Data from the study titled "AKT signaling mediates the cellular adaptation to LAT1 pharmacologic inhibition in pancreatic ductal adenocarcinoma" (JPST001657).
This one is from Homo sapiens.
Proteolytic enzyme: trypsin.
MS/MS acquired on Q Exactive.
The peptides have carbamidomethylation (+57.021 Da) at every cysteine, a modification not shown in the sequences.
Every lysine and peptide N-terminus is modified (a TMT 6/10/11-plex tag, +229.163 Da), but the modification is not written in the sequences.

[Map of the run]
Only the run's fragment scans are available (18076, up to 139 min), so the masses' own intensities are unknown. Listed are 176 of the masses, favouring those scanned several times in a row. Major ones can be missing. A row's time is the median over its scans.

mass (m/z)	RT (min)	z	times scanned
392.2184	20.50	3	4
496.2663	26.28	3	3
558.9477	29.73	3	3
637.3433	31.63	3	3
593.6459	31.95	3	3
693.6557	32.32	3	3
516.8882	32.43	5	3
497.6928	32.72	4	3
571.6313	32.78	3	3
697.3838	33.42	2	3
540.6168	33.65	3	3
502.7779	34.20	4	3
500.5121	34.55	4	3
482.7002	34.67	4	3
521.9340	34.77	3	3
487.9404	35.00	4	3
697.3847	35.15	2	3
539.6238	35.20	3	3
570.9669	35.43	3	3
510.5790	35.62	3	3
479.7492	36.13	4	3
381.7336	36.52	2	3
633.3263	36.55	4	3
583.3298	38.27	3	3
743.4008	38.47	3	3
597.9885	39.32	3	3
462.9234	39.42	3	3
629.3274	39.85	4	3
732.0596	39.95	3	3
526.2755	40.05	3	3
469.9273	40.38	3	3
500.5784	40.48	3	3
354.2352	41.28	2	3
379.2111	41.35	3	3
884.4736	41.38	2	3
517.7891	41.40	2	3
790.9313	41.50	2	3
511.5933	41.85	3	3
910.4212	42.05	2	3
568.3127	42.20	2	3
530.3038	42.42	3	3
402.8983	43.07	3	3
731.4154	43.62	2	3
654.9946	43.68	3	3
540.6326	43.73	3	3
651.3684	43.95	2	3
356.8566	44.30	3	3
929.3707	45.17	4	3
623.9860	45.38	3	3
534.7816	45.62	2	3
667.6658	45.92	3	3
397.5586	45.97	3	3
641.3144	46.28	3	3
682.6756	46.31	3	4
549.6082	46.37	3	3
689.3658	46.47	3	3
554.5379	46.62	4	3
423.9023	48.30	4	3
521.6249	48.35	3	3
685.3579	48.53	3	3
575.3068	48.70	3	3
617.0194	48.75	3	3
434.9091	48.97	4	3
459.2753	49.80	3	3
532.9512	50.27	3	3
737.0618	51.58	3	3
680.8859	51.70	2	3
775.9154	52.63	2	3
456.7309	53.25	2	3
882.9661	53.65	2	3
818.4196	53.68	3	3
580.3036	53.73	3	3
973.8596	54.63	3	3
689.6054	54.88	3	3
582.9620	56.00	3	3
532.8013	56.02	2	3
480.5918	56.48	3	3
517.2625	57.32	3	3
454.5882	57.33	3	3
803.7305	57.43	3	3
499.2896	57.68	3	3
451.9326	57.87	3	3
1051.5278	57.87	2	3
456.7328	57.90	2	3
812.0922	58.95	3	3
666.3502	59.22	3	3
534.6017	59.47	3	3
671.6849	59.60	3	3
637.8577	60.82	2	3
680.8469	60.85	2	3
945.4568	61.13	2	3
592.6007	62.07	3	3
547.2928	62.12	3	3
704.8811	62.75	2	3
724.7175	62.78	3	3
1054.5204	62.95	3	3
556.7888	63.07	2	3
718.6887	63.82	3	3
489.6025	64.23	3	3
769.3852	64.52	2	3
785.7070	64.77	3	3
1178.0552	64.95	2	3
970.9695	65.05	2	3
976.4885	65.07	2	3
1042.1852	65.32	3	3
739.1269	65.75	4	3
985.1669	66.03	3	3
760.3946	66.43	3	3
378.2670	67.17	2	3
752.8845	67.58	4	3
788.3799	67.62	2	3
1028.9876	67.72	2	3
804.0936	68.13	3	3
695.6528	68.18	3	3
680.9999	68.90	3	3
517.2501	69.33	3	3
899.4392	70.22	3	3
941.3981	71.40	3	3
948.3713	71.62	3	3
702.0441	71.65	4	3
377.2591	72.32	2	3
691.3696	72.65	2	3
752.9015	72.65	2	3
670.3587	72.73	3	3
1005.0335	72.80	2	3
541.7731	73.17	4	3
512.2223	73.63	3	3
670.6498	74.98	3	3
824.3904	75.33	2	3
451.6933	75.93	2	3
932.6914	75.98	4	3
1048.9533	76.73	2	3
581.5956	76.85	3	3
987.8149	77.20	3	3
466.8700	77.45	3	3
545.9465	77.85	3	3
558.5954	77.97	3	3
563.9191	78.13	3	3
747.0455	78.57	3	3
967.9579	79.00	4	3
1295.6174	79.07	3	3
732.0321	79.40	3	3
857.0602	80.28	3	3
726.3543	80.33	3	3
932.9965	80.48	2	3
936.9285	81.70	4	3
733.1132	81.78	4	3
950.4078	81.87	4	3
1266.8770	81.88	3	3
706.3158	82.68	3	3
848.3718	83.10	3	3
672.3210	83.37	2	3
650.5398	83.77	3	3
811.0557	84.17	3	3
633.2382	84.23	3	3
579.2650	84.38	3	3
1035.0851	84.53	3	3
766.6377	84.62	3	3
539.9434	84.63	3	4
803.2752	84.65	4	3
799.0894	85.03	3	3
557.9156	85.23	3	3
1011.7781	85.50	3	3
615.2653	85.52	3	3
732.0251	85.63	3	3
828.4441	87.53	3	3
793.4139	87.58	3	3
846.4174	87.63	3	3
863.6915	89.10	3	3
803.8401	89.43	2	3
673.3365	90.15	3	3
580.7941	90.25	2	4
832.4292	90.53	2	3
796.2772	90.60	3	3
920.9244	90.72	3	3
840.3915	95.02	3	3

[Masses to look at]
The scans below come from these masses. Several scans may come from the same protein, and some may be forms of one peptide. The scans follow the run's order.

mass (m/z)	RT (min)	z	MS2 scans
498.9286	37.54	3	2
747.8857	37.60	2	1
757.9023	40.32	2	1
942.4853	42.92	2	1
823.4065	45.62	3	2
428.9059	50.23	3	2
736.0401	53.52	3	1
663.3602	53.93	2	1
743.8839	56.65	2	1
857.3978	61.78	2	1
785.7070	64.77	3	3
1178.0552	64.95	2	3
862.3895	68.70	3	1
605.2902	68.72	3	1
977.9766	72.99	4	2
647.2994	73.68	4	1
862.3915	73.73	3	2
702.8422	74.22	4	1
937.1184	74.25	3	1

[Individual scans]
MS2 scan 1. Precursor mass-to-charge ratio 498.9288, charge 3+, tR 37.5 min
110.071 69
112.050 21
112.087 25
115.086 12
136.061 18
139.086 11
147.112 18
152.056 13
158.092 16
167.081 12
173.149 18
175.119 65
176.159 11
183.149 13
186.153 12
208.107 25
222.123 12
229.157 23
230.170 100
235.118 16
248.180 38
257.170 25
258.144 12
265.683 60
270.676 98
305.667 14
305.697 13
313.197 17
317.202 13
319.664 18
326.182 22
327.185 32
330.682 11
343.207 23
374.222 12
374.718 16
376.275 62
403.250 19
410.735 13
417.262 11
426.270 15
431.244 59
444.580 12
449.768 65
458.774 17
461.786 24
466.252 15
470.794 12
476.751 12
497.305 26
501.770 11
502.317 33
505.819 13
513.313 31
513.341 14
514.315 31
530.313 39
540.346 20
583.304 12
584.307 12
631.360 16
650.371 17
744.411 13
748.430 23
Putative peptide: GSGVTSS(ph)PHK (leaning); else GSGVTS(ph)SPHK (doubtful)
Too few site-determining ions to place the modification firmly.
Protein: Microtubule cross-linking factor 1 (MTCL1, Q9Y4B5)
Annotated peaks for the leading candidate: 376.275 y1 +K, 257.170 y2^2+ +H, 305.697 y3^2+ +P, 374.222 b2 +GS, 431.244 b3 +G, 530.313 b4 +V, 631.360 b5 +T, 403.250 a3, 502.317 a4, 258.144 internal-GVT, 110.071 imm(H), 230.170 cleaved tag

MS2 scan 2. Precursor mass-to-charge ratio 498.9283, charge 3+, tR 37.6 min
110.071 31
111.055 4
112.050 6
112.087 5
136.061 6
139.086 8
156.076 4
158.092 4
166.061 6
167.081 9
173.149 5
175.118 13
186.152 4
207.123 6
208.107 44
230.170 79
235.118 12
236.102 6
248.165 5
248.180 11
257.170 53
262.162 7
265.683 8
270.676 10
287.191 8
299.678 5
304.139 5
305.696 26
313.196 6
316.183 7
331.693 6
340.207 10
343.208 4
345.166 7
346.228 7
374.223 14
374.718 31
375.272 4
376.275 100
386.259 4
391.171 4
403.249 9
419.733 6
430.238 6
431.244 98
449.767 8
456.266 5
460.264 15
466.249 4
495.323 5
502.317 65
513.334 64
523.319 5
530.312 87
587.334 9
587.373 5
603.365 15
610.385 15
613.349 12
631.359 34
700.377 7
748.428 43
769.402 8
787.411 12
Putative peptide: GSGVTSS(ph)PHK (fairly confident)
Protein: Microtubule cross-linking factor 1 (MTCL1, Q9Y4B5)
Annotated peaks: 376.275 y1 +K, 513.334 y2 +H, 257.170 y2^2+, 610.385 y3 +P, 305.696 y3^2+, 287.191 b1 +G, 374.223 b2 +S, 431.244 b3 +G, 530.312 b4 +V, 631.359 b5 +T, 495.323 y2-H2O, 340.207 y4-H3PO4^2+, 613.349 b5-H2O, 700.377 b6-H2O, 787.411 b7-H3PO4, 346.228 a2, 403.249 a3, 502.317 a4, 603.365 a5, 207.123 internal-PH-CO, 235.118 internal-PH, 110.071 imm(H), 230.170 cleaved tag

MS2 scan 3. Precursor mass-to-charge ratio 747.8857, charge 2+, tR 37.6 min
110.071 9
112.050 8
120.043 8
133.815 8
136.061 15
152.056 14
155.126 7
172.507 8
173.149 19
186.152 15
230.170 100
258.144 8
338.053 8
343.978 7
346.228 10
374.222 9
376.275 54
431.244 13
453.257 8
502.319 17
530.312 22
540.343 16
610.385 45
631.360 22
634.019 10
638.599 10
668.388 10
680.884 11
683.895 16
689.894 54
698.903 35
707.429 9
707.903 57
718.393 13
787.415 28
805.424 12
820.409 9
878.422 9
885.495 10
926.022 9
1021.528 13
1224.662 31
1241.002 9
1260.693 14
Same neutral mass as scan 2, in a different charge state and at about the same time. Shared peaks include scan 2's b2, b3, b4, b5, y1 and y3.
Putative peptide: GSGVTSS(ph)PHK (fairly confident)
Protein: Microtubule cross-linking factor 1 (MTCL1, Q9Y4B5)
Annotated peaks: 376.275 y1 +K, 610.385 y3 +PH, 374.222 b2 +GS, 431.244 b3 +G, 530.312 b4 +V, 631.360 b5 +T, 718.393 b6 +S, 787.415 b7-H3PO4, 1021.528 b9-H3PO4, 346.228 a2, 502.319 a4, 698.903 parent-H3PO4^2+, 258.144 internal-GVT, 110.071 imm(H), 230.170 cleaved tag

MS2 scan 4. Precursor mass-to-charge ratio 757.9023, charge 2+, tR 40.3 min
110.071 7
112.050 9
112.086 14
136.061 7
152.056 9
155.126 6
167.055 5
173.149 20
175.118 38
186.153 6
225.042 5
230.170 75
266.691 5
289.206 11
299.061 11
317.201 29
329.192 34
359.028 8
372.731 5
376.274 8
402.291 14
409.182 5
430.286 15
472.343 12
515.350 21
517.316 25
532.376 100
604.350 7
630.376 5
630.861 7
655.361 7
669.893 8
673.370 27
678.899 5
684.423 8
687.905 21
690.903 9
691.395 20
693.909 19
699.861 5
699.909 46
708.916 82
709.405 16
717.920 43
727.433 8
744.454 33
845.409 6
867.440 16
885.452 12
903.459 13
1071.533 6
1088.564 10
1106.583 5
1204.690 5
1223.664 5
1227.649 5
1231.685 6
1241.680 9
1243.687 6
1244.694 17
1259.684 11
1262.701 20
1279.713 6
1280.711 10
Putative peptide: SLSSS(ph)PDKR (confident)
Protein: PHD finger protein 20 (PHF20, Q9BVI0)
Annotated peaks: 175.118 y1 +R, 532.376 y2 +K, 744.454 y4 +PD, 372.731 y4^2+, 317.201 b1 +S, 430.286 b2 +L, 517.316 b3 +S, 604.350 b4 +S, 515.350 y2-NH3, 630.376 y3-NH3, 727.433 y4-NH3, 673.370 b5-H3PO4, 885.452 b7-H3PO4, 289.206 a1, 402.291 a2, 708.916 parent-H3PO4^2+, 112.086 imm(R-NH3), 230.170 cleaved tag

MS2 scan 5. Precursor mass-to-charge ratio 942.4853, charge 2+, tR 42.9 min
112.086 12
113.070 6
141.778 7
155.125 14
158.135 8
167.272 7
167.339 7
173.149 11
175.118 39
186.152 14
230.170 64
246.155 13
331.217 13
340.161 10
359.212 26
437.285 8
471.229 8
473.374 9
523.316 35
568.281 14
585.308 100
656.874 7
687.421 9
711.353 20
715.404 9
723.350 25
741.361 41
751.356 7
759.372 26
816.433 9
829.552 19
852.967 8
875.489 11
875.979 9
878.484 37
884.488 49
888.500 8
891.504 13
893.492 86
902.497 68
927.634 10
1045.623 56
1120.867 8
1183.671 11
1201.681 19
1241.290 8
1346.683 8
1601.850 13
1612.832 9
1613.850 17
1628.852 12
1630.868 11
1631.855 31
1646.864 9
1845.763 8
Putative peptide: ELKTDSS(ph)PNQAR (confident)
Protein: Polypyrimidine tract-binding protein 1 (PTBP1, P26599)
Annotated peaks: 175.118 y1 +R, 246.155 y2 +A, 585.308 y5 +PNQ, 359.212 b1 +E, 829.552 b3 +LK, 1045.623 b5 +TD, 471.229 y4-NH3, 568.281 y5-NH3, 741.361 y7-H3PO4, 1201.681 b7-H3PO4, 331.217 a1, 893.492 parent-H3PO4^2+, 340.161 internal-PNQ, 687.421 internal-LKTD, 112.086 imm(R-NH3), 230.170 cleaved tag

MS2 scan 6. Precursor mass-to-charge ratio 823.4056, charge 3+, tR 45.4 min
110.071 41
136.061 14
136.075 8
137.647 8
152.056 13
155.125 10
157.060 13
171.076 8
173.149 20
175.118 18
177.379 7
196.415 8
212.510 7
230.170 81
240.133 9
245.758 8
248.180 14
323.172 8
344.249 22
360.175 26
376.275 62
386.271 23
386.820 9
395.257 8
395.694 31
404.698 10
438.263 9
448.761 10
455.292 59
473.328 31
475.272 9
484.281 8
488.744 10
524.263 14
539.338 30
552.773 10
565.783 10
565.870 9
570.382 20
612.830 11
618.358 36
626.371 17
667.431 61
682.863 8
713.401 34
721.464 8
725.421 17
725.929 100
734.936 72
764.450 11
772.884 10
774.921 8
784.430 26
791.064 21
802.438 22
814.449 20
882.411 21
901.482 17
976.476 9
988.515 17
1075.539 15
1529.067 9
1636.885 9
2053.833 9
Putative peptide: RS(ph)PSAPAATSSASSSTSSYK (fairly confident); else RSPS(ph)APAATSSASSSTSSYK (doubtful)
Too few site-determining ions to place the modification firmly.
Protein: Leucine-rich repeat-containing protein 41 (LRRC41, Q15345)
Annotated peaks for the leading candidate: 376.275 y1 +K, 539.338 y2 +Y, 626.371 y3 +S, 713.401 y4 +S, 814.449 y5 +T, 901.482 y6 +S, 988.515 y7 +S, 1075.539 y8 +S, 386.271 b1 +R, 404.698 b5^2+, 976.476 b7 +PA, 488.744 b7^2+, 524.263 b8^2+ +A, 455.292 b2-H3PO4, 360.175 b4-H2O^2+, 395.694 b5-H2O^2+, 475.272 b8-H3PO4^2+, 565.783 b9-H2O^2+, 612.830 b11-H3PO4^2+, 240.133 internal-APA, 136.075 imm(Y), 230.170 cleaved tag

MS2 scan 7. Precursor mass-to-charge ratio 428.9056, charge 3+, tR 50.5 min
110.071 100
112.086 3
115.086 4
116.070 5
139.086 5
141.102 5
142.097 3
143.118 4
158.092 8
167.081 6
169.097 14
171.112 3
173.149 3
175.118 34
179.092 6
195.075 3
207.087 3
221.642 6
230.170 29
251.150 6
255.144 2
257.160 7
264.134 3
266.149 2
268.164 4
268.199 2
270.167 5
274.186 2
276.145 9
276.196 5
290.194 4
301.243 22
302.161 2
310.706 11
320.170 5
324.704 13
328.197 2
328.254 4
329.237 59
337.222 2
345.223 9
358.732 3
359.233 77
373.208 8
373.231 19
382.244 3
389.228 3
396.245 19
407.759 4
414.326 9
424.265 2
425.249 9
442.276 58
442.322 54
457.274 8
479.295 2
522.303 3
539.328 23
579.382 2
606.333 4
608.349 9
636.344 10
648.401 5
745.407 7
Putative peptide: VLHS(ph)PPAVR (confident)
Protein: Microtubule cross-linking factor 1 (MTCL1, Q9Y4B5)
Annotated peaks: 175.118 y1 +R, 274.186 y2 +V, 345.223 y3 +A, 442.276 y4 +P, 221.642 y4^2+, 539.328 y5 +P, 270.167 y5^2+, 329.237 b1 +V, 442.322 b2 +L, 579.382 b3 +H, 290.194 b3^2+, 158.092 y1-NH3, 257.160 y2-NH3, 328.197 y3-NH3, 424.265 y4-H2O, 425.249 y4-NH3, 522.303 y5-NH3, 608.349 y6-H3PO4, 745.407 y7-H3PO4, 373.208 y7-H3PO4^2+, 648.401 b4-H3PO4, 324.704 b4-H3PO4^2+, 373.231 b5-H3PO4^2+, 457.274 b7-H3PO4^2+, 301.243 a1, 414.326 a2, 396.245 parent-H3PO4^3+, 141.102 internal-PA-CO, 143.118 internal-AV-CO, 169.097 internal-PA, 171.112 internal-AV, 251.150 internal-LH, 266.149 internal-PPA, 268.164 internal-PAV, 110.071 imm(H), 112.086 imm(R-NH3), 230.170 cleaved tag

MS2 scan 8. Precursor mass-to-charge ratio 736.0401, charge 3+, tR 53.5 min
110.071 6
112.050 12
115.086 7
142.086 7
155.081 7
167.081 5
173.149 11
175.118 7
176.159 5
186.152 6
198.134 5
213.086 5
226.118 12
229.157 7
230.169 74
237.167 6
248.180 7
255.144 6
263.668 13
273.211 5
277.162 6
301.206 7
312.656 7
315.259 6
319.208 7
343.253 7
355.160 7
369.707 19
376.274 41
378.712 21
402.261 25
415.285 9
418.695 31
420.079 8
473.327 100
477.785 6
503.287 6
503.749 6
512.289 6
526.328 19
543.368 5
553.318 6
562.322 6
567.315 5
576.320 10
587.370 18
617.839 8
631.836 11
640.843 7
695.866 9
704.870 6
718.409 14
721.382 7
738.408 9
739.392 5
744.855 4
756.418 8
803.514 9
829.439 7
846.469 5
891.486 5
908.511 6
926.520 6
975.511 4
Putative peptide: ARS(ph)PDLGPQEQMNPK (confident)
Protein: Zinc finger and SCAN domain-containing protein 29 (ZSCAN29, Q8IWY8)
Annotated peaks: 376.274 y1 +K, 473.327 y2 +P, 237.167 y2^2+, 587.370 y3 +N, 718.409 y4 +M, 846.469 y5 +Q, 975.511 y6 +E, 301.206 b1 +A, 229.157 b2^2+ +R, 312.656 b3^2+ +S(ph), 418.695 b5^2+ +PD, 503.749 b7^2+ +LG, 744.855 b11^2+, 829.439 y5-NH3, 526.328 b3-H3PO4, 263.668 b3-H3PO4^2+, 738.408 b5-H3PO4, 369.707 b5-H3PO4^2+, 908.511 b7-H3PO4, 503.287 b8-H3PO4^2+, 567.315 b9-H3PO4^2+, 631.836 b10-H3PO4^2+, 695.866 b11-H3PO4^2+, 273.211 a1, 155.081 internal-GP, 213.086 internal-PD, 226.118 internal-PQ, 355.160 internal-PQE, 230.169 cleaved tag

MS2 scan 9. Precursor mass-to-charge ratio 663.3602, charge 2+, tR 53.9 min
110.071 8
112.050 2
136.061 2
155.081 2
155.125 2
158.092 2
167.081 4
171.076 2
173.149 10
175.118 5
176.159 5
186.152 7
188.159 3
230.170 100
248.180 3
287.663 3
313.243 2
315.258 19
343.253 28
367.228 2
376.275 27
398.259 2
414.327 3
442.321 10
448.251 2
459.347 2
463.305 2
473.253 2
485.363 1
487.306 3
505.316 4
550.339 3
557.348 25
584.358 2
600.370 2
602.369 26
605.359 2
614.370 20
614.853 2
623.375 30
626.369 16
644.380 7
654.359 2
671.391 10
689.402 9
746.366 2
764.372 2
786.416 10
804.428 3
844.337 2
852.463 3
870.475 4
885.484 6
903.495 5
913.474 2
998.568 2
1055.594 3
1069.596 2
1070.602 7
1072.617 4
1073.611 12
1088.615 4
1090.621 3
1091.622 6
Putative peptide: IVDS(ph)PEK (confident)
Protein: Kinetochore protein Nuf2 (NUF2, Q9BZD4)
Annotated peaks: 376.275 y1 +K, 505.316 y2 +E, 602.369 y3 +P, 343.253 b1 +I, 442.321 b2 +V, 557.348 b3 +D, 487.306 y2-H2O, 584.358 y3-H2O, 671.391 y4-H3PO4, 786.416 y5-H3PO4, 885.484 y6-H3PO4, 626.369 b4-H3PO4, 852.463 b6-H3PO4, 315.258 a1, 414.327 a2, 614.370 parent-H3PO4^2+, 654.359 parent-H2O^2+, 230.170 cleaved tag

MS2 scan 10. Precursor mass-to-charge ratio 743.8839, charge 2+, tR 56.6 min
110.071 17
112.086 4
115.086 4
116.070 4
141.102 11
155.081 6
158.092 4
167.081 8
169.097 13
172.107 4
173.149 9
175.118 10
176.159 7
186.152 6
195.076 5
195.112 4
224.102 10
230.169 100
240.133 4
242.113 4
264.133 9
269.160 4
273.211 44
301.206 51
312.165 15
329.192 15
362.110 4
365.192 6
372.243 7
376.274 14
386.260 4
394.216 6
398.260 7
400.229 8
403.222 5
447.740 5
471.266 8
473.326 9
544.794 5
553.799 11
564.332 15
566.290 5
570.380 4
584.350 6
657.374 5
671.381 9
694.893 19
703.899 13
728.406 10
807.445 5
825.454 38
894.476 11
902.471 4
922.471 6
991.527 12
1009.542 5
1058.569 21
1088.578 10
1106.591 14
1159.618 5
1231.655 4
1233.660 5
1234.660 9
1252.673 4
Putative peptide: APPS(ph)PGSLAAPGR (confident)
Protein: Microtubule cross-linking factor 1 (MTCL1, Q9Y4B5)
Annotated peaks: 175.118 y1 +R, 329.192 y3 +PG, 400.229 y4 +A, 471.266 y5 +A, 584.350 y6 +L, 671.381 y7 +S, 728.406 y8 +G, 825.454 y9 +P, 301.206 b1 +A, 398.260 b2 +P, 158.092 y1-NH3, 312.165 y3-NH3, 807.445 y9-H2O, 894.476 y10-H3PO4, 447.740 y10-H3PO4^2+, 991.527 y11-H3PO4, 1088.578 y12-H3PO4, 544.794 y12-H3PO4^2+, 564.332 b4-H3PO4, 273.211 a1, 694.893 parent-H3PO4^2+, 141.102 internal-AP-CO, 155.081 internal-PG, 169.097 internal-AP, 195.112 internal-PP, 224.102 internal-PGS-H2O, 240.133 internal-AAP, 242.113 internal-PGS, 362.110 internal-PPS(ph), 112.086 imm(R-NH3), 230.169 cleaved tag

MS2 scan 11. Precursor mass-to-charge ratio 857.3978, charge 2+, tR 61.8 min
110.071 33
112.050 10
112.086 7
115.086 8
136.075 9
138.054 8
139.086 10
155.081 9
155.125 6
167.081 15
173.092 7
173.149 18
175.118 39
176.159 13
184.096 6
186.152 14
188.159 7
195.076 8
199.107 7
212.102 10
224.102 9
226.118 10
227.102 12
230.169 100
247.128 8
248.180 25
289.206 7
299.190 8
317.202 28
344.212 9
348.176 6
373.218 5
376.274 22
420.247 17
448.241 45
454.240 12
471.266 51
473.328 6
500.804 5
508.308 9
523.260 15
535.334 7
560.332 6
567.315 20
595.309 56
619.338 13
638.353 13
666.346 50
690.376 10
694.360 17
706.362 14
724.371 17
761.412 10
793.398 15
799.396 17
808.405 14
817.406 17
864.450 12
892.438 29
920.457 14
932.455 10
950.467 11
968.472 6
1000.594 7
Putative peptide: SMFAPEPSS(ph)PGAAR (fairly confident); else SMFAPEPS(ph)SPGAAR (doubtful)
Too few site-determining ions to place the modification firmly.
Protein: GTP-binding protein 1 (GTPBP1, O00178)
Annotated peaks for the leading candidate: 175.118 y1 +R, 471.266 y5, 317.202 b1 +S, 448.241 b2 +M, 595.309 b3 +F, 666.346 b4 +A, 892.438 b6 +PE, 454.240 y5-NH3, 724.371 y8-H3PO4, 950.467 y10-H3PO4, 289.206 a1, 420.247 a2, 567.315 a3, 638.353 a4, 864.450 a6, 808.405 parent-H3PO4^2+, 226.118 internal-PGA, 112.086 imm(R-NH3), 230.169 cleaved tag

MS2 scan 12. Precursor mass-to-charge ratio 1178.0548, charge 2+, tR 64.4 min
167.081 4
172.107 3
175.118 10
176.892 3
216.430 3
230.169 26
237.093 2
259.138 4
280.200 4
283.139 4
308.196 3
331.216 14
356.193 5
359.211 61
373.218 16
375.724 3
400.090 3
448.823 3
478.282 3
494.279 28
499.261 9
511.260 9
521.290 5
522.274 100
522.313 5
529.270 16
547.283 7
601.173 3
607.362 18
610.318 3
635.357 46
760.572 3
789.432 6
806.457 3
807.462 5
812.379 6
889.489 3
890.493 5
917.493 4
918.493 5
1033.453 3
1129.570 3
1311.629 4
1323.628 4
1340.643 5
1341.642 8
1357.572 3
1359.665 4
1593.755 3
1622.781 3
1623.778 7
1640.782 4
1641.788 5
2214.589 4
Putative peptide: EYIPGQPPLSQSSDSS(ph)PTR (doubtful); else EYIPGQPPLS(ph)QSSDSSPTR (doubtful); else EYIPGQPPLSQS(ph)SDSSPTR (doubtful); else EYIPGQPPLSQSS(ph)DSSPTR (doubtful)
Too few site-determining ions to place the modification firmly.
Protein: Bifunctional glutamate/proline--tRNA ligase (EPRS1, P07814)
Annotated peaks for the leading candidate: 175.118 y1 +R, 373.218 y3 +PT, 359.211 b1 +E, 522.274 b2 +Y, 635.357 b3 +I, 789.432 b5 +PG, 917.493 b6 +Q, 259.138 y2-NH3, 356.193 y3-NH3, 529.270 y5-H3PO4, 1033.453 y10-H3PO4, 1340.643 y13-H3PO4, 1622.781 y16-H3PO4, 331.216 a1, 494.279 a2, 607.362 a3, 889.489 a6, 283.139 internal-PGQ, 308.196 internal-PPL, 610.318 internal-PPLSQS, 230.169 cleaved tag, 1341.642 y13-H3PO4 isotope

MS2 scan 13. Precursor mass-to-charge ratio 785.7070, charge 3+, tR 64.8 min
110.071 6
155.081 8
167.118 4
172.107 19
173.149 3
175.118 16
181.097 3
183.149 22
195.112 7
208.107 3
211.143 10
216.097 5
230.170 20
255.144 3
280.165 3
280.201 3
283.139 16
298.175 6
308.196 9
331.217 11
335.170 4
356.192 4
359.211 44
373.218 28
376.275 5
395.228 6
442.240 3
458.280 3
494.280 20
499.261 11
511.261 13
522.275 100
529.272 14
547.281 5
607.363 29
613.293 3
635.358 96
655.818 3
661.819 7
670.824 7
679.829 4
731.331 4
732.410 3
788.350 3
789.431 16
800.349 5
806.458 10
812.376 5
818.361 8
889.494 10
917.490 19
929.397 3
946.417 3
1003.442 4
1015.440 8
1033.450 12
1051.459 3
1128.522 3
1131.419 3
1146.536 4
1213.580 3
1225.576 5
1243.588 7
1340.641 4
Putative peptide: EYIPGQPPLSQSSDSS(ph)PTR (leaning); else EYIPGQPPLSQSS(ph)DSSPTR (doubtful); else EYIPGQPPLSQS(ph)SDSSPTR (doubtful); else EYIPGQPPLSQSSDS(ph)SPTR (doubtful)
Too few site-determining ions to place the modification firmly.
Protein: Bifunctional glutamate/proline--tRNA ligase (EPRS1, P07814)
Annotated peaks for the leading candidate: 175.118 y1 +R, 373.218 y3 +PT, 1131.419 y10, 359.211 b1 +E, 522.275 b2 +Y, 635.358 b3 +I, 732.410 b4 +P, 789.431 b5 +G, 917.490 b6 +Q, 356.192 y3-NH3, 442.240 y4-H3PO4, 529.272 y5-H3PO4, 731.331 y7-H3PO4, 818.361 y8-H3PO4, 946.417 y9-H3PO4, 1033.450 y10-H3PO4, 1146.536 y11-H3PO4, 1243.588 y12-H3PO4, 1340.641 y13-H3PO4, 670.824 y13-H3PO4^2+, 331.217 a1, 494.280 a2, 607.363 a3, 889.494 a6, 155.081 internal-PG, 167.118 internal-PP-CO, 183.149 internal-IP-CO, 195.112 internal-PP, 211.143 internal-IP, 216.097 internal-SQ, 280.165 internal-PLS-H2O, 283.139 internal-PGQ, 298.175 internal-PLS, 308.196 internal-PPL, 395.228 internal-PPLS, 230.170 cleaved tag

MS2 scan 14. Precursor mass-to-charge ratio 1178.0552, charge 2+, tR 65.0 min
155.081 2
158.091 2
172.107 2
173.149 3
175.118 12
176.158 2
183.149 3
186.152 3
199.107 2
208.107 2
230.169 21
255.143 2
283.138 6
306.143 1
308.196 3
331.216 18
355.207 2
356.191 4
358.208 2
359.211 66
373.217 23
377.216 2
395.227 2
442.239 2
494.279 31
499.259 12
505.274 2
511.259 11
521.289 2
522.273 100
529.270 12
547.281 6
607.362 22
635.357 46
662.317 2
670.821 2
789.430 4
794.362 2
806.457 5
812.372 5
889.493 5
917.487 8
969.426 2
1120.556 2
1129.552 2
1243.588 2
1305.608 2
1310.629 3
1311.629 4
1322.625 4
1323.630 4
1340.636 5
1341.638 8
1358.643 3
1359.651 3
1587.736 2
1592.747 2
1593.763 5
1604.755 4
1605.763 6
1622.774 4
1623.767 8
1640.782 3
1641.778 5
Putative peptide: EYIPGQPPLSQSSDSS(ph)PTR (tentative); else EYIPGQPPLS(ph)QSSDSSPTR (doubtful); else EYIPGQPPLSQS(ph)SDSSPTR (doubtful); else EYIPGQPPLSQSS(ph)DSSPTR (doubtful)
Too few site-determining ions to place the modification firmly.
Protein: Bifunctional glutamate/proline--tRNA ligase (EPRS1, P07814)
Annotated peaks for the leading candidate: 175.118 y1 +R, 373.217 y3 +PT, 359.211 b1 +E, 522.273 b2 +Y, 635.357 b3 +I, 789.430 b5 +PG, 917.487 b6 +Q, 158.091 y1-NH3, 355.207 y3-H2O, 356.191 y3-NH3, 442.239 y4-H3PO4, 529.270 y5-H3PO4, 1243.588 y12-H3PO4, 1340.636 y13-H3PO4, 670.821 y13-H3PO4^2+, 1622.774 y16-H3PO4, 331.216 a1, 494.279 a2, 607.362 a3, 889.493 a6, 155.081 internal-PG, 199.107 internal-PT, 283.138 internal-PGQ, 308.196 internal-PPL, 395.227 internal-PPLS, 230.169 cleaved tag, 1623.767 y16-H3PO4 isotope

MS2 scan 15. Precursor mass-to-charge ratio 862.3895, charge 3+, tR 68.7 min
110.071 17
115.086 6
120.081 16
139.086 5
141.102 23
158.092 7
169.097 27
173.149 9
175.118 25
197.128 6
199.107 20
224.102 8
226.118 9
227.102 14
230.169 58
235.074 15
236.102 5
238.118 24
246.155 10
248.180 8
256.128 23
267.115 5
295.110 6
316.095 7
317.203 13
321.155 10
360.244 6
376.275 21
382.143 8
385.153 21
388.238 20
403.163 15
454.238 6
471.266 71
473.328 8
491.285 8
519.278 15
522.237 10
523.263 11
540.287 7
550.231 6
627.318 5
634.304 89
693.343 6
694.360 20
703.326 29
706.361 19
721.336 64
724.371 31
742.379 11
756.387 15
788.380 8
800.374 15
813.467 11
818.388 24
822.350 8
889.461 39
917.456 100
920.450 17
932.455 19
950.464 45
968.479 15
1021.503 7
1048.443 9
Compared with scan 11, the neutral mass is about 871.37 Da heavier. Shared peaks include scan 11's b1, y1 and y5.
Putative peptide: SAMDSPVPASM(ox)FAPEPSS(ph)PGAAR (fairly confident)
Protein: GTP-binding protein 1 (GTPBP1, O00178)
Annotated peaks: 175.118 y1 +R, 246.155 y2 +A, 471.266 y5 +PGA, 822.350 y8 +PSS(ph), 1048.443 y10 +PE, 317.203 b1 +S, 388.238 b2 +A, 519.278 b3 +M, 634.304 b4 +D, 721.336 b5 +S, 818.388 b6 +P, 917.456 b7 +V, 158.092 y1-NH3, 454.238 y5-NH3, 540.287 y6-H3PO4, 627.318 y7-H3PO4, 724.371 y8-H3PO4, 403.163 y8-NH3^2+, 950.464 y10-H3PO4, 1021.503 y11-H3PO4, 703.326 b5-H2O, 800.374 b6-H2O, 360.244 a2, 491.285 a3, 693.343 a5, 889.461 a7, 141.102 internal-PA-CO, 169.097 internal-PA, 197.128 internal-PV, 199.107 internal-PE-CO, 226.118 internal-PGA, 227.102 internal-PE, 235.074 internal-SM(ox), 238.118 internal-PAS-H2O, 256.128 internal-PAS, 267.115 internal-M(ox)F-CO, 295.110 internal-M(ox)F, 382.143 internal-SM(ox)F, 550.231 internal-PASM(ox)F, 120.081 imm(F), 230.169 cleaved tag

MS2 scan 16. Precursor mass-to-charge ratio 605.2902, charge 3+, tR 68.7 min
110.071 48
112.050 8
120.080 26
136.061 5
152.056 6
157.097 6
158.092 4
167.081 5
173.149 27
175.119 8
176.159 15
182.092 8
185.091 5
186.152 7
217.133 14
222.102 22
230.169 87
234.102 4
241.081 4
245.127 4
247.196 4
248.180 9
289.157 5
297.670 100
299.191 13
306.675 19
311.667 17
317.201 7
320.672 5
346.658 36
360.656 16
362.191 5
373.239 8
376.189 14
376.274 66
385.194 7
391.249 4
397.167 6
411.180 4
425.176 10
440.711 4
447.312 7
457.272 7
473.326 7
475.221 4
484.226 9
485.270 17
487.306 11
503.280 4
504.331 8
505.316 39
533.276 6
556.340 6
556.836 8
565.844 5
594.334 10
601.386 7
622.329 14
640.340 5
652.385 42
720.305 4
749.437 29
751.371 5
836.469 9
Putative peptide: S(ph)WHEESPFEK (confident)
Protein: Dual specificity protein phosphatase 16 (DUSP16, Q9BY84)
Annotated peaks: 376.274 y1 +K, 505.316 y2 +E, 652.385 y3 +F, 749.437 y4 +P, 836.469 y5 +S, 397.167 b1 +S(ph), 720.305 b3 +WH, 360.656 b3^2+, 425.176 b4^2+ +E, 487.306 y2-H2O, 485.270 b2-H3PO4, 622.329 b3-H3PO4, 311.667 b3-H3PO4^2+, 751.371 b4-H3PO4, 376.189 b4-H3PO4^2+, 440.711 b5-H3PO4^2+, 484.226 b6-H3PO4^2+, 157.097 internal-SP-CO, 167.081 internal-SP-H2O, 185.091 internal-SP, 217.133 internal-PF-CO, 245.127 internal-PF, 110.071 imm(H), 120.080 imm(F), 230.169 cleaved tag

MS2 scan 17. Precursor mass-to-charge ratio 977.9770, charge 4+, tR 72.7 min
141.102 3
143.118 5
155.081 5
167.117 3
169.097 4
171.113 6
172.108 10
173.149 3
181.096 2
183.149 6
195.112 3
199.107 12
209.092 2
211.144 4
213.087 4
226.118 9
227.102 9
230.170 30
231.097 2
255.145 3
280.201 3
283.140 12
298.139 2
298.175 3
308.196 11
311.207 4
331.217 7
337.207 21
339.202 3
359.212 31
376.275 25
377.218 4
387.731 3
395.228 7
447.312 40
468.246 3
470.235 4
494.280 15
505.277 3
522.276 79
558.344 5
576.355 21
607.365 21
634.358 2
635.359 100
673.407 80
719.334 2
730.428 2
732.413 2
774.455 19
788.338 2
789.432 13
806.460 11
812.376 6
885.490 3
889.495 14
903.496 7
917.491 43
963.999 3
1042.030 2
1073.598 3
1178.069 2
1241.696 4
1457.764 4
Putative peptide: EYIPGQPPLSQS(ph)SDSSPTRN(deam)SEPAGLETPEAK (doubtful); else EYIPGQPPLSQSSDSS(ph)PTRNSEPAGLETPEAK via the M+1 peak (doubtful); else EYIPGQPPLS(ph)QSSDSSPTRNSEPAGLETPEAK via the M+1 peak (doubtful); else EYIPGQPPLSQSSDS(ph)SPTRNSEPAGLETPEAK via the M+1 peak (doubtful)
Protein: Bifunctional glutamate/proline--tRNA ligase (EPRS1, P07814), if the peptide is right
Annotated peaks for the leading candidate: 376.275 y1 +K, 447.312 y2 +A, 576.355 y3 +E, 673.407 y4 +P, 337.207 y4^2+, 774.455 y5 +T, 387.731 y5^2+, 903.496 y6 +E, 1073.598 y8 +GL, 1241.696 y10 +PA, 1457.764 y12 +SE, 963.999 y16^2+, 359.212 b1 +E, 522.276 b2 +Y, 635.359 b3 +I, 732.413 b4 +P, 789.432 b5 +G, 917.491 b6 +Q, 558.344 y3-H2O, 885.490 y6-H2O, 1042.030 y18-H2O^2+, 331.217 a1, 494.280 a2, 607.365 a3, 889.495 a6, 141.102 internal-PA-CO, 143.118 internal-GL-CO, 155.081 internal-PG, 167.117 internal-PP-CO, 169.097 internal-PA, 171.113 internal-GL, 181.096 internal-PT-H2O, 183.149 internal-IP-CO, 195.112 internal-PP, 199.107 internal-PT, 209.092 internal-EP-H2O, 211.144 internal-IP, 213.087 internal-ET-H2O, 226.118 internal-QP, 227.102 internal-EP, 231.097 internal-ET, 283.140 internal-PGQ, 298.139 internal-EPA, 298.175 internal-PLS, 308.196 internal-PPL, 339.202 internal-PAGL, 395.228 internal-PPLS, 468.246 internal-PAGLE, 470.235 internal-PTRN(deam), 230.170 cleaved tag

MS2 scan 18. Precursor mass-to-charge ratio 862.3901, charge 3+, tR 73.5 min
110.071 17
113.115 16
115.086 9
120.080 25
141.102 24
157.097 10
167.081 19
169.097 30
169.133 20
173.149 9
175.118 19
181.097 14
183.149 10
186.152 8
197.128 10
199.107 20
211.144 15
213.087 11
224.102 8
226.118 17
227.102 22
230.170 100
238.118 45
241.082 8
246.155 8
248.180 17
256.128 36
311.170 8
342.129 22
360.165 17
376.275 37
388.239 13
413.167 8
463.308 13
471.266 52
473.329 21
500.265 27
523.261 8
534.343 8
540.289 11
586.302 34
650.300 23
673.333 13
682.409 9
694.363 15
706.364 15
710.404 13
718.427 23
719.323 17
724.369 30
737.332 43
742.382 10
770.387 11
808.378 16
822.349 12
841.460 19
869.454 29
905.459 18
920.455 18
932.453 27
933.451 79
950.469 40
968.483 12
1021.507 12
The same precursor as scan 15, but 5 min later. A modification may sit on another residue here, which would move the fragments between the two sites. Shared peaks include that scan's b2, y1, y2, y5 and y8.
Putative peptide: SAM(ox)DSPVPASMFAPEPSS(ph)PGAAR (fairly confident)
Protein: GTP-binding protein 1 (GTPBP1, O00178)
Annotated peaks: 175.118 y1 +R, 246.155 y2 +A, 471.266 y5 +PGA, 822.349 y8 +PSS(ph), 388.239 b2 +SA, 650.300 b4 +M(ox)D, 737.332 b5 +S, 933.451 b7 +PV, 540.289 y6-H3PO4, 724.369 y8-H3PO4, 950.469 y10-H3PO4, 1021.507 y11-H3PO4, 586.302 b4-CH4SO, 673.333 b5-CH4SO, 719.323 b5-H2O, 770.387 b6-CH4SO, 869.454 b7-CH4SO, 905.459 a7, 226.118 internal-PGA, 238.118 internal-PAS-H2O, 256.128 internal-PAS, 120.080 imm(F), 230.170 cleaved tag

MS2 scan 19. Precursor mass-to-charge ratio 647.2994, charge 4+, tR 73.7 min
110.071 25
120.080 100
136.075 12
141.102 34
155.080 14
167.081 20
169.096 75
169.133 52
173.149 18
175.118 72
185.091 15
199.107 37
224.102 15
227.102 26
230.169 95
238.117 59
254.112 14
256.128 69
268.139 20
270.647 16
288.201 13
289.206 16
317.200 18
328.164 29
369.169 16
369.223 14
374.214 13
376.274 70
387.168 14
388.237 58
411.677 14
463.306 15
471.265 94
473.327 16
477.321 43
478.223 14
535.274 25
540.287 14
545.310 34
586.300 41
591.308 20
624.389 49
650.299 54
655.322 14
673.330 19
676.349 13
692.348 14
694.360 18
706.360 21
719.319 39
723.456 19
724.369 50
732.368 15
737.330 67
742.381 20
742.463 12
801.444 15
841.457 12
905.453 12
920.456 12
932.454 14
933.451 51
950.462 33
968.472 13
Putative peptide: SAM(ox)DSPVPASMFAPEPSS(ph)PGAAR via the M+1 peak (confident)
Protein: GTP-binding protein 1 (GTPBP1, O00178)
Annotated peaks: 175.118 y1 +R, 374.214 y4 +GAA, 471.265 y5 +P, 411.677 y8^2+ +PSS(ph), 317.200 b1 +S, 388.237 b2 +A, 535.274 b3 +M(ox), 650.299 b4 +D, 737.330 b5 +S, 933.451 b7 +PV, 540.287 y6-H3PO4, 270.647 y6-H3PO4^2+, 724.369 y8-H3PO4, 950.462 y10-H3PO4, 586.300 b4-CH4SO, 673.330 b5-CH4SO, 719.319 b5-H2O, 289.206 a1, 905.453 a7, 238.117 internal-PAS-H2O, 256.128 internal-PAS, 387.168 internal-PASM, 120.080 imm(F), 230.169 cleaved tag

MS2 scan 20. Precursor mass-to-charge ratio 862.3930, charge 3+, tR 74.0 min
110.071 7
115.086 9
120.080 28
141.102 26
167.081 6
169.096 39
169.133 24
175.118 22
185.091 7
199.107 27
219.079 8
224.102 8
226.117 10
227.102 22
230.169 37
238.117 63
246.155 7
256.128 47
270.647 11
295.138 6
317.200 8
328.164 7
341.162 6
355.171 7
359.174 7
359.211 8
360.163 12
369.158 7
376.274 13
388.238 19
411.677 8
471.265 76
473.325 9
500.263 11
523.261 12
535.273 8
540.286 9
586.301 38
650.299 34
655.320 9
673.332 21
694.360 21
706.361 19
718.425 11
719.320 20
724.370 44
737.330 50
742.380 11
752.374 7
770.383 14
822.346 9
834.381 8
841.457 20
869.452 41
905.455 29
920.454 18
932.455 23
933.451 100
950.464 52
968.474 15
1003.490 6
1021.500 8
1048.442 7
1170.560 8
Same precursor as scan 18. Recurring here: scan 18's b2, b4, b5, b7, y1, y2, y5 and y8.
Putative peptide: SAM(ox)DSPVPASMFAPEPSS(ph)PGAAR (confident)
Protein: GTP-binding protein 1 (GTPBP1, O00178)
Annotated peaks: 175.118 y1 +R, 246.155 y2 +A, 471.265 y5 +PGA, 822.346 y8 +PSS(ph), 411.677 y8^2+, 1048.442 y10 +PE, 317.200 b1 +S, 388.238 b2 +A, 535.273 b3 +M(ox), 650.299 b4 +D, 737.330 b5 +S, 834.381 b6 +P, 933.451 b7 +V, 540.286 y6-H3PO4, 270.647 y6-H3PO4^2+, 724.370 y8-H3PO4, 950.464 y10-H3PO4, 1021.500 y11-H3PO4, 586.301 b4-CH4SO, 673.332 b5-CH4SO, 719.320 b5-H2O, 770.383 b6-CH4SO, 869.452 b7-CH4SO, 1170.560 b10-H2O, 905.455 a7, 141.102 internal-PA-CO, 167.081 internal-SP-H2O, 169.096 internal-PA, 185.091 internal-SP, 199.107 internal-PE-CO, 219.079 internal-AM(ox), 226.117 internal-PGA, 227.102 internal-PE, 238.117 internal-PAS-H2O, 256.128 internal-PAS, 120.080 imm(F), 230.169 cleaved tag

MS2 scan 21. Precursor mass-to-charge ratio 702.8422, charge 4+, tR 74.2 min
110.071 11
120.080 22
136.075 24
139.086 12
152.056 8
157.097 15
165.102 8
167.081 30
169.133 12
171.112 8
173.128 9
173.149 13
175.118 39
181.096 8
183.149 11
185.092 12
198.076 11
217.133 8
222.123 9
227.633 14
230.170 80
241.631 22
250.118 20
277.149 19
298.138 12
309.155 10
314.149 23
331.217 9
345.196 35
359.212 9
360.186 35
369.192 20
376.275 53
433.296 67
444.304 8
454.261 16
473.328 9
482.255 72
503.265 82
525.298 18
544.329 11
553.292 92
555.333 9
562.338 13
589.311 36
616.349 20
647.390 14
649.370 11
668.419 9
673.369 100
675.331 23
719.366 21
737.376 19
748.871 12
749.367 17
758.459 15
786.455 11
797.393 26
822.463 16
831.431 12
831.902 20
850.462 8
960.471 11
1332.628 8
Putative peptide: DHAPSIPTS(ph)PFGDSLESSTELRR (fairly confident)
Protein: Microtubule cross-linking factor 1 (MTCL1, Q9Y4B5)
Annotated peaks: 175.118 y1 +R, 331.217 y2 +R, 444.304 y3 +L, 589.311 y10^2+, 675.331 y12^2+ +GD, 748.871 y13^2+ +F, 797.393 y14^2+ +P, 345.196 b1 +D, 482.255 b2 +H, 241.631 b2^2+, 553.292 b3 +A, 277.149 b3^2+, 737.376 b5 +PS, 369.192 b5^2+, 850.462 b6 +I, 555.333 y4-H2O, 831.431 y7-NH3, 960.471 y8-NH3, 1332.628 y12-NH3, 831.902 y15-H3PO4^2+, 719.366 b5-H2O, 360.186 b5-H2O^2+, 454.261 a2, 525.298 a3, 822.463 a6, 157.097 internal-PS-CO, 167.081 internal-PS-H2O, 185.092 internal-PS, 110.071 imm(H), 120.080 imm(F), 230.170 cleaved tag, 749.367 y13^2+ isotope

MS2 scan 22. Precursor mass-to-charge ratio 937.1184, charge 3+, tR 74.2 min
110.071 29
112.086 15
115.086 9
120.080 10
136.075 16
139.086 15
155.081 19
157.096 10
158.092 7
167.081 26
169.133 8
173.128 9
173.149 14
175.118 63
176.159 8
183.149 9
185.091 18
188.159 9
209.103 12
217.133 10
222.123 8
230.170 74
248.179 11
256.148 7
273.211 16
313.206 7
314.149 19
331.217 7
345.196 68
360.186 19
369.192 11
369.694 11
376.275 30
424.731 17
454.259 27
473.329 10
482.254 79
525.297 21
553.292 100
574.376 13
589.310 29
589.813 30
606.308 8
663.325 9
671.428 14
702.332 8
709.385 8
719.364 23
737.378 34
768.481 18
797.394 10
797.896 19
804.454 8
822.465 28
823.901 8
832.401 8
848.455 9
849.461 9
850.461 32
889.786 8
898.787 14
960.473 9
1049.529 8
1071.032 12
Putative peptide: DHAPSIPTS(ph)PFGDSLESSTELRR via the M+1 peak (leaning); else DHAPSIPT(ph)SPFGDSLESSTELRR via the M+1 peak (doubtful)
Too few site-determining ions to place the modification firmly.
Protein: Microtubule cross-linking factor 1 (MTCL1, Q9Y4B5)
Annotated peaks for the leading candidate: 175.118 y1 +R, 331.217 y2 +R, 848.455 y7, 424.731 y7^2+, 589.310 y10^2+ +SLE, 797.394 y14^2+, 345.196 b1 +D, 482.254 b2 +H, 553.292 b3 +A, 737.378 b5 +PS, 369.192 b5^2+, 850.461 b6 +I, 158.092 y1-NH3, 313.206 y2-H2O, 960.473 y8-NH3, 719.364 b5-H2O, 360.186 b5-H2O^2+, 454.259 a2, 525.297 a3, 709.385 a5, 822.465 a6, 157.096 internal-PS-CO, 167.081 internal-PS-H2O, 185.091 internal-PS, 209.103 internal-HA, 110.071 imm(H), 112.086 imm(R-NH3), 120.080 imm(F), 230.170 cleaved tag, 369.694 b5^2+ isotope, 589.813 y10^2+ isotope, 797.896 y14^2+ isotope, 849.461 y7 isotope

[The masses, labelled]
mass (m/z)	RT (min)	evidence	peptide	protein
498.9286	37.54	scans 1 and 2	GSGVTSS(ph)PHK	MTCL1
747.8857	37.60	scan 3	GSGVTSS(ph)PHK	MTCL1
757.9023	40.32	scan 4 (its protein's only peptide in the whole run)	SLSSS(ph)PDKR	PHF20 (rests on one peptide)
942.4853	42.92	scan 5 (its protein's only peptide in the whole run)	ELKTDSS(ph)PNQAR	PTBP1 (rests on one peptide)
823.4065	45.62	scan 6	RS(ph)PSAPAATSSASSSTSSYK (site uncertain)	LRRC41
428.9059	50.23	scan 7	VLHS(ph)PPAVR	MTCL1
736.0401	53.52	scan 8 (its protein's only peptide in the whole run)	ARS(ph)PDLGPQEQMNPK	ZSCAN29 (rests on one peptide)
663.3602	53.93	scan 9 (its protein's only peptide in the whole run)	IVDS(ph)PEK	NUF2 (rests on one peptide)
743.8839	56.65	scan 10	APPS(ph)PGSLAAPGR	MTCL1
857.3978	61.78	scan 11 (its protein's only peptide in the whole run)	SMFAPEPSS(ph)PGAAR (site uncertain)	GTPBP1 (rests on one peptide)
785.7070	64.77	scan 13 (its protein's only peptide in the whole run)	EYIPGQPPLSQSSDSS(ph)PTR (site uncertain)	EPRS1 (rests on one peptide)
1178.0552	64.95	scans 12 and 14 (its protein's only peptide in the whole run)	EYIPGQPPLSQSSDSS(ph)PTR (site uncertain)	EPRS1 (rests on one peptide)
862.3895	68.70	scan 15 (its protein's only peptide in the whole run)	SAMDSPVPASM(ox)FAPEPSS(ph)PGAAR	GTPBP1 (rests on one peptide)
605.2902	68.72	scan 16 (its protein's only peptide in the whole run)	S(ph)WHEESPFEK	DUSP16 (rests on one peptide)
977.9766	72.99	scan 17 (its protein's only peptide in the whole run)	EYIPGQPPLSQS(ph)SDSSPTRN(deam)SEPAGLETPEAK (only a guess)	EPRS1, if the peptide is right (rests on one peptide)
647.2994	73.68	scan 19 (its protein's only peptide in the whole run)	SAM(ox)DSPVPASMFAPEPSS(ph)PGAAR via the M+1 peak	GTPBP1 (rests on one peptide)
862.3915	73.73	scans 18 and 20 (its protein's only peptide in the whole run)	SAM(ox)DSPVPASMFAPEPSS(ph)PGAAR	GTPBP1 (rests on one peptide)
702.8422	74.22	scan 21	DHAPSIPTS(ph)PFGDSLESSTELRR	MTCL1
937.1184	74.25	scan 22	DHAPSIPTS(ph)PFGDSLESSTELRR via the M+1 peak (site uncertain)	MTCL1

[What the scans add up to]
- Scans 1, 2, 3, 7, 10, 21 and 22: 4 peptides of Microtubule cross-linking factor 1 (MTCL1, Q9Y4B5). These scans cover residues 84-96, 614-636, 1511-1519 and 1655-1664 of its 1905 residues.
- Scans 11, 15, 18, 19 and 20: 2 peptides of GTP-binding protein 1 (GTPBP1, O00178). These scans cover residues 8-30 of its 669 residues.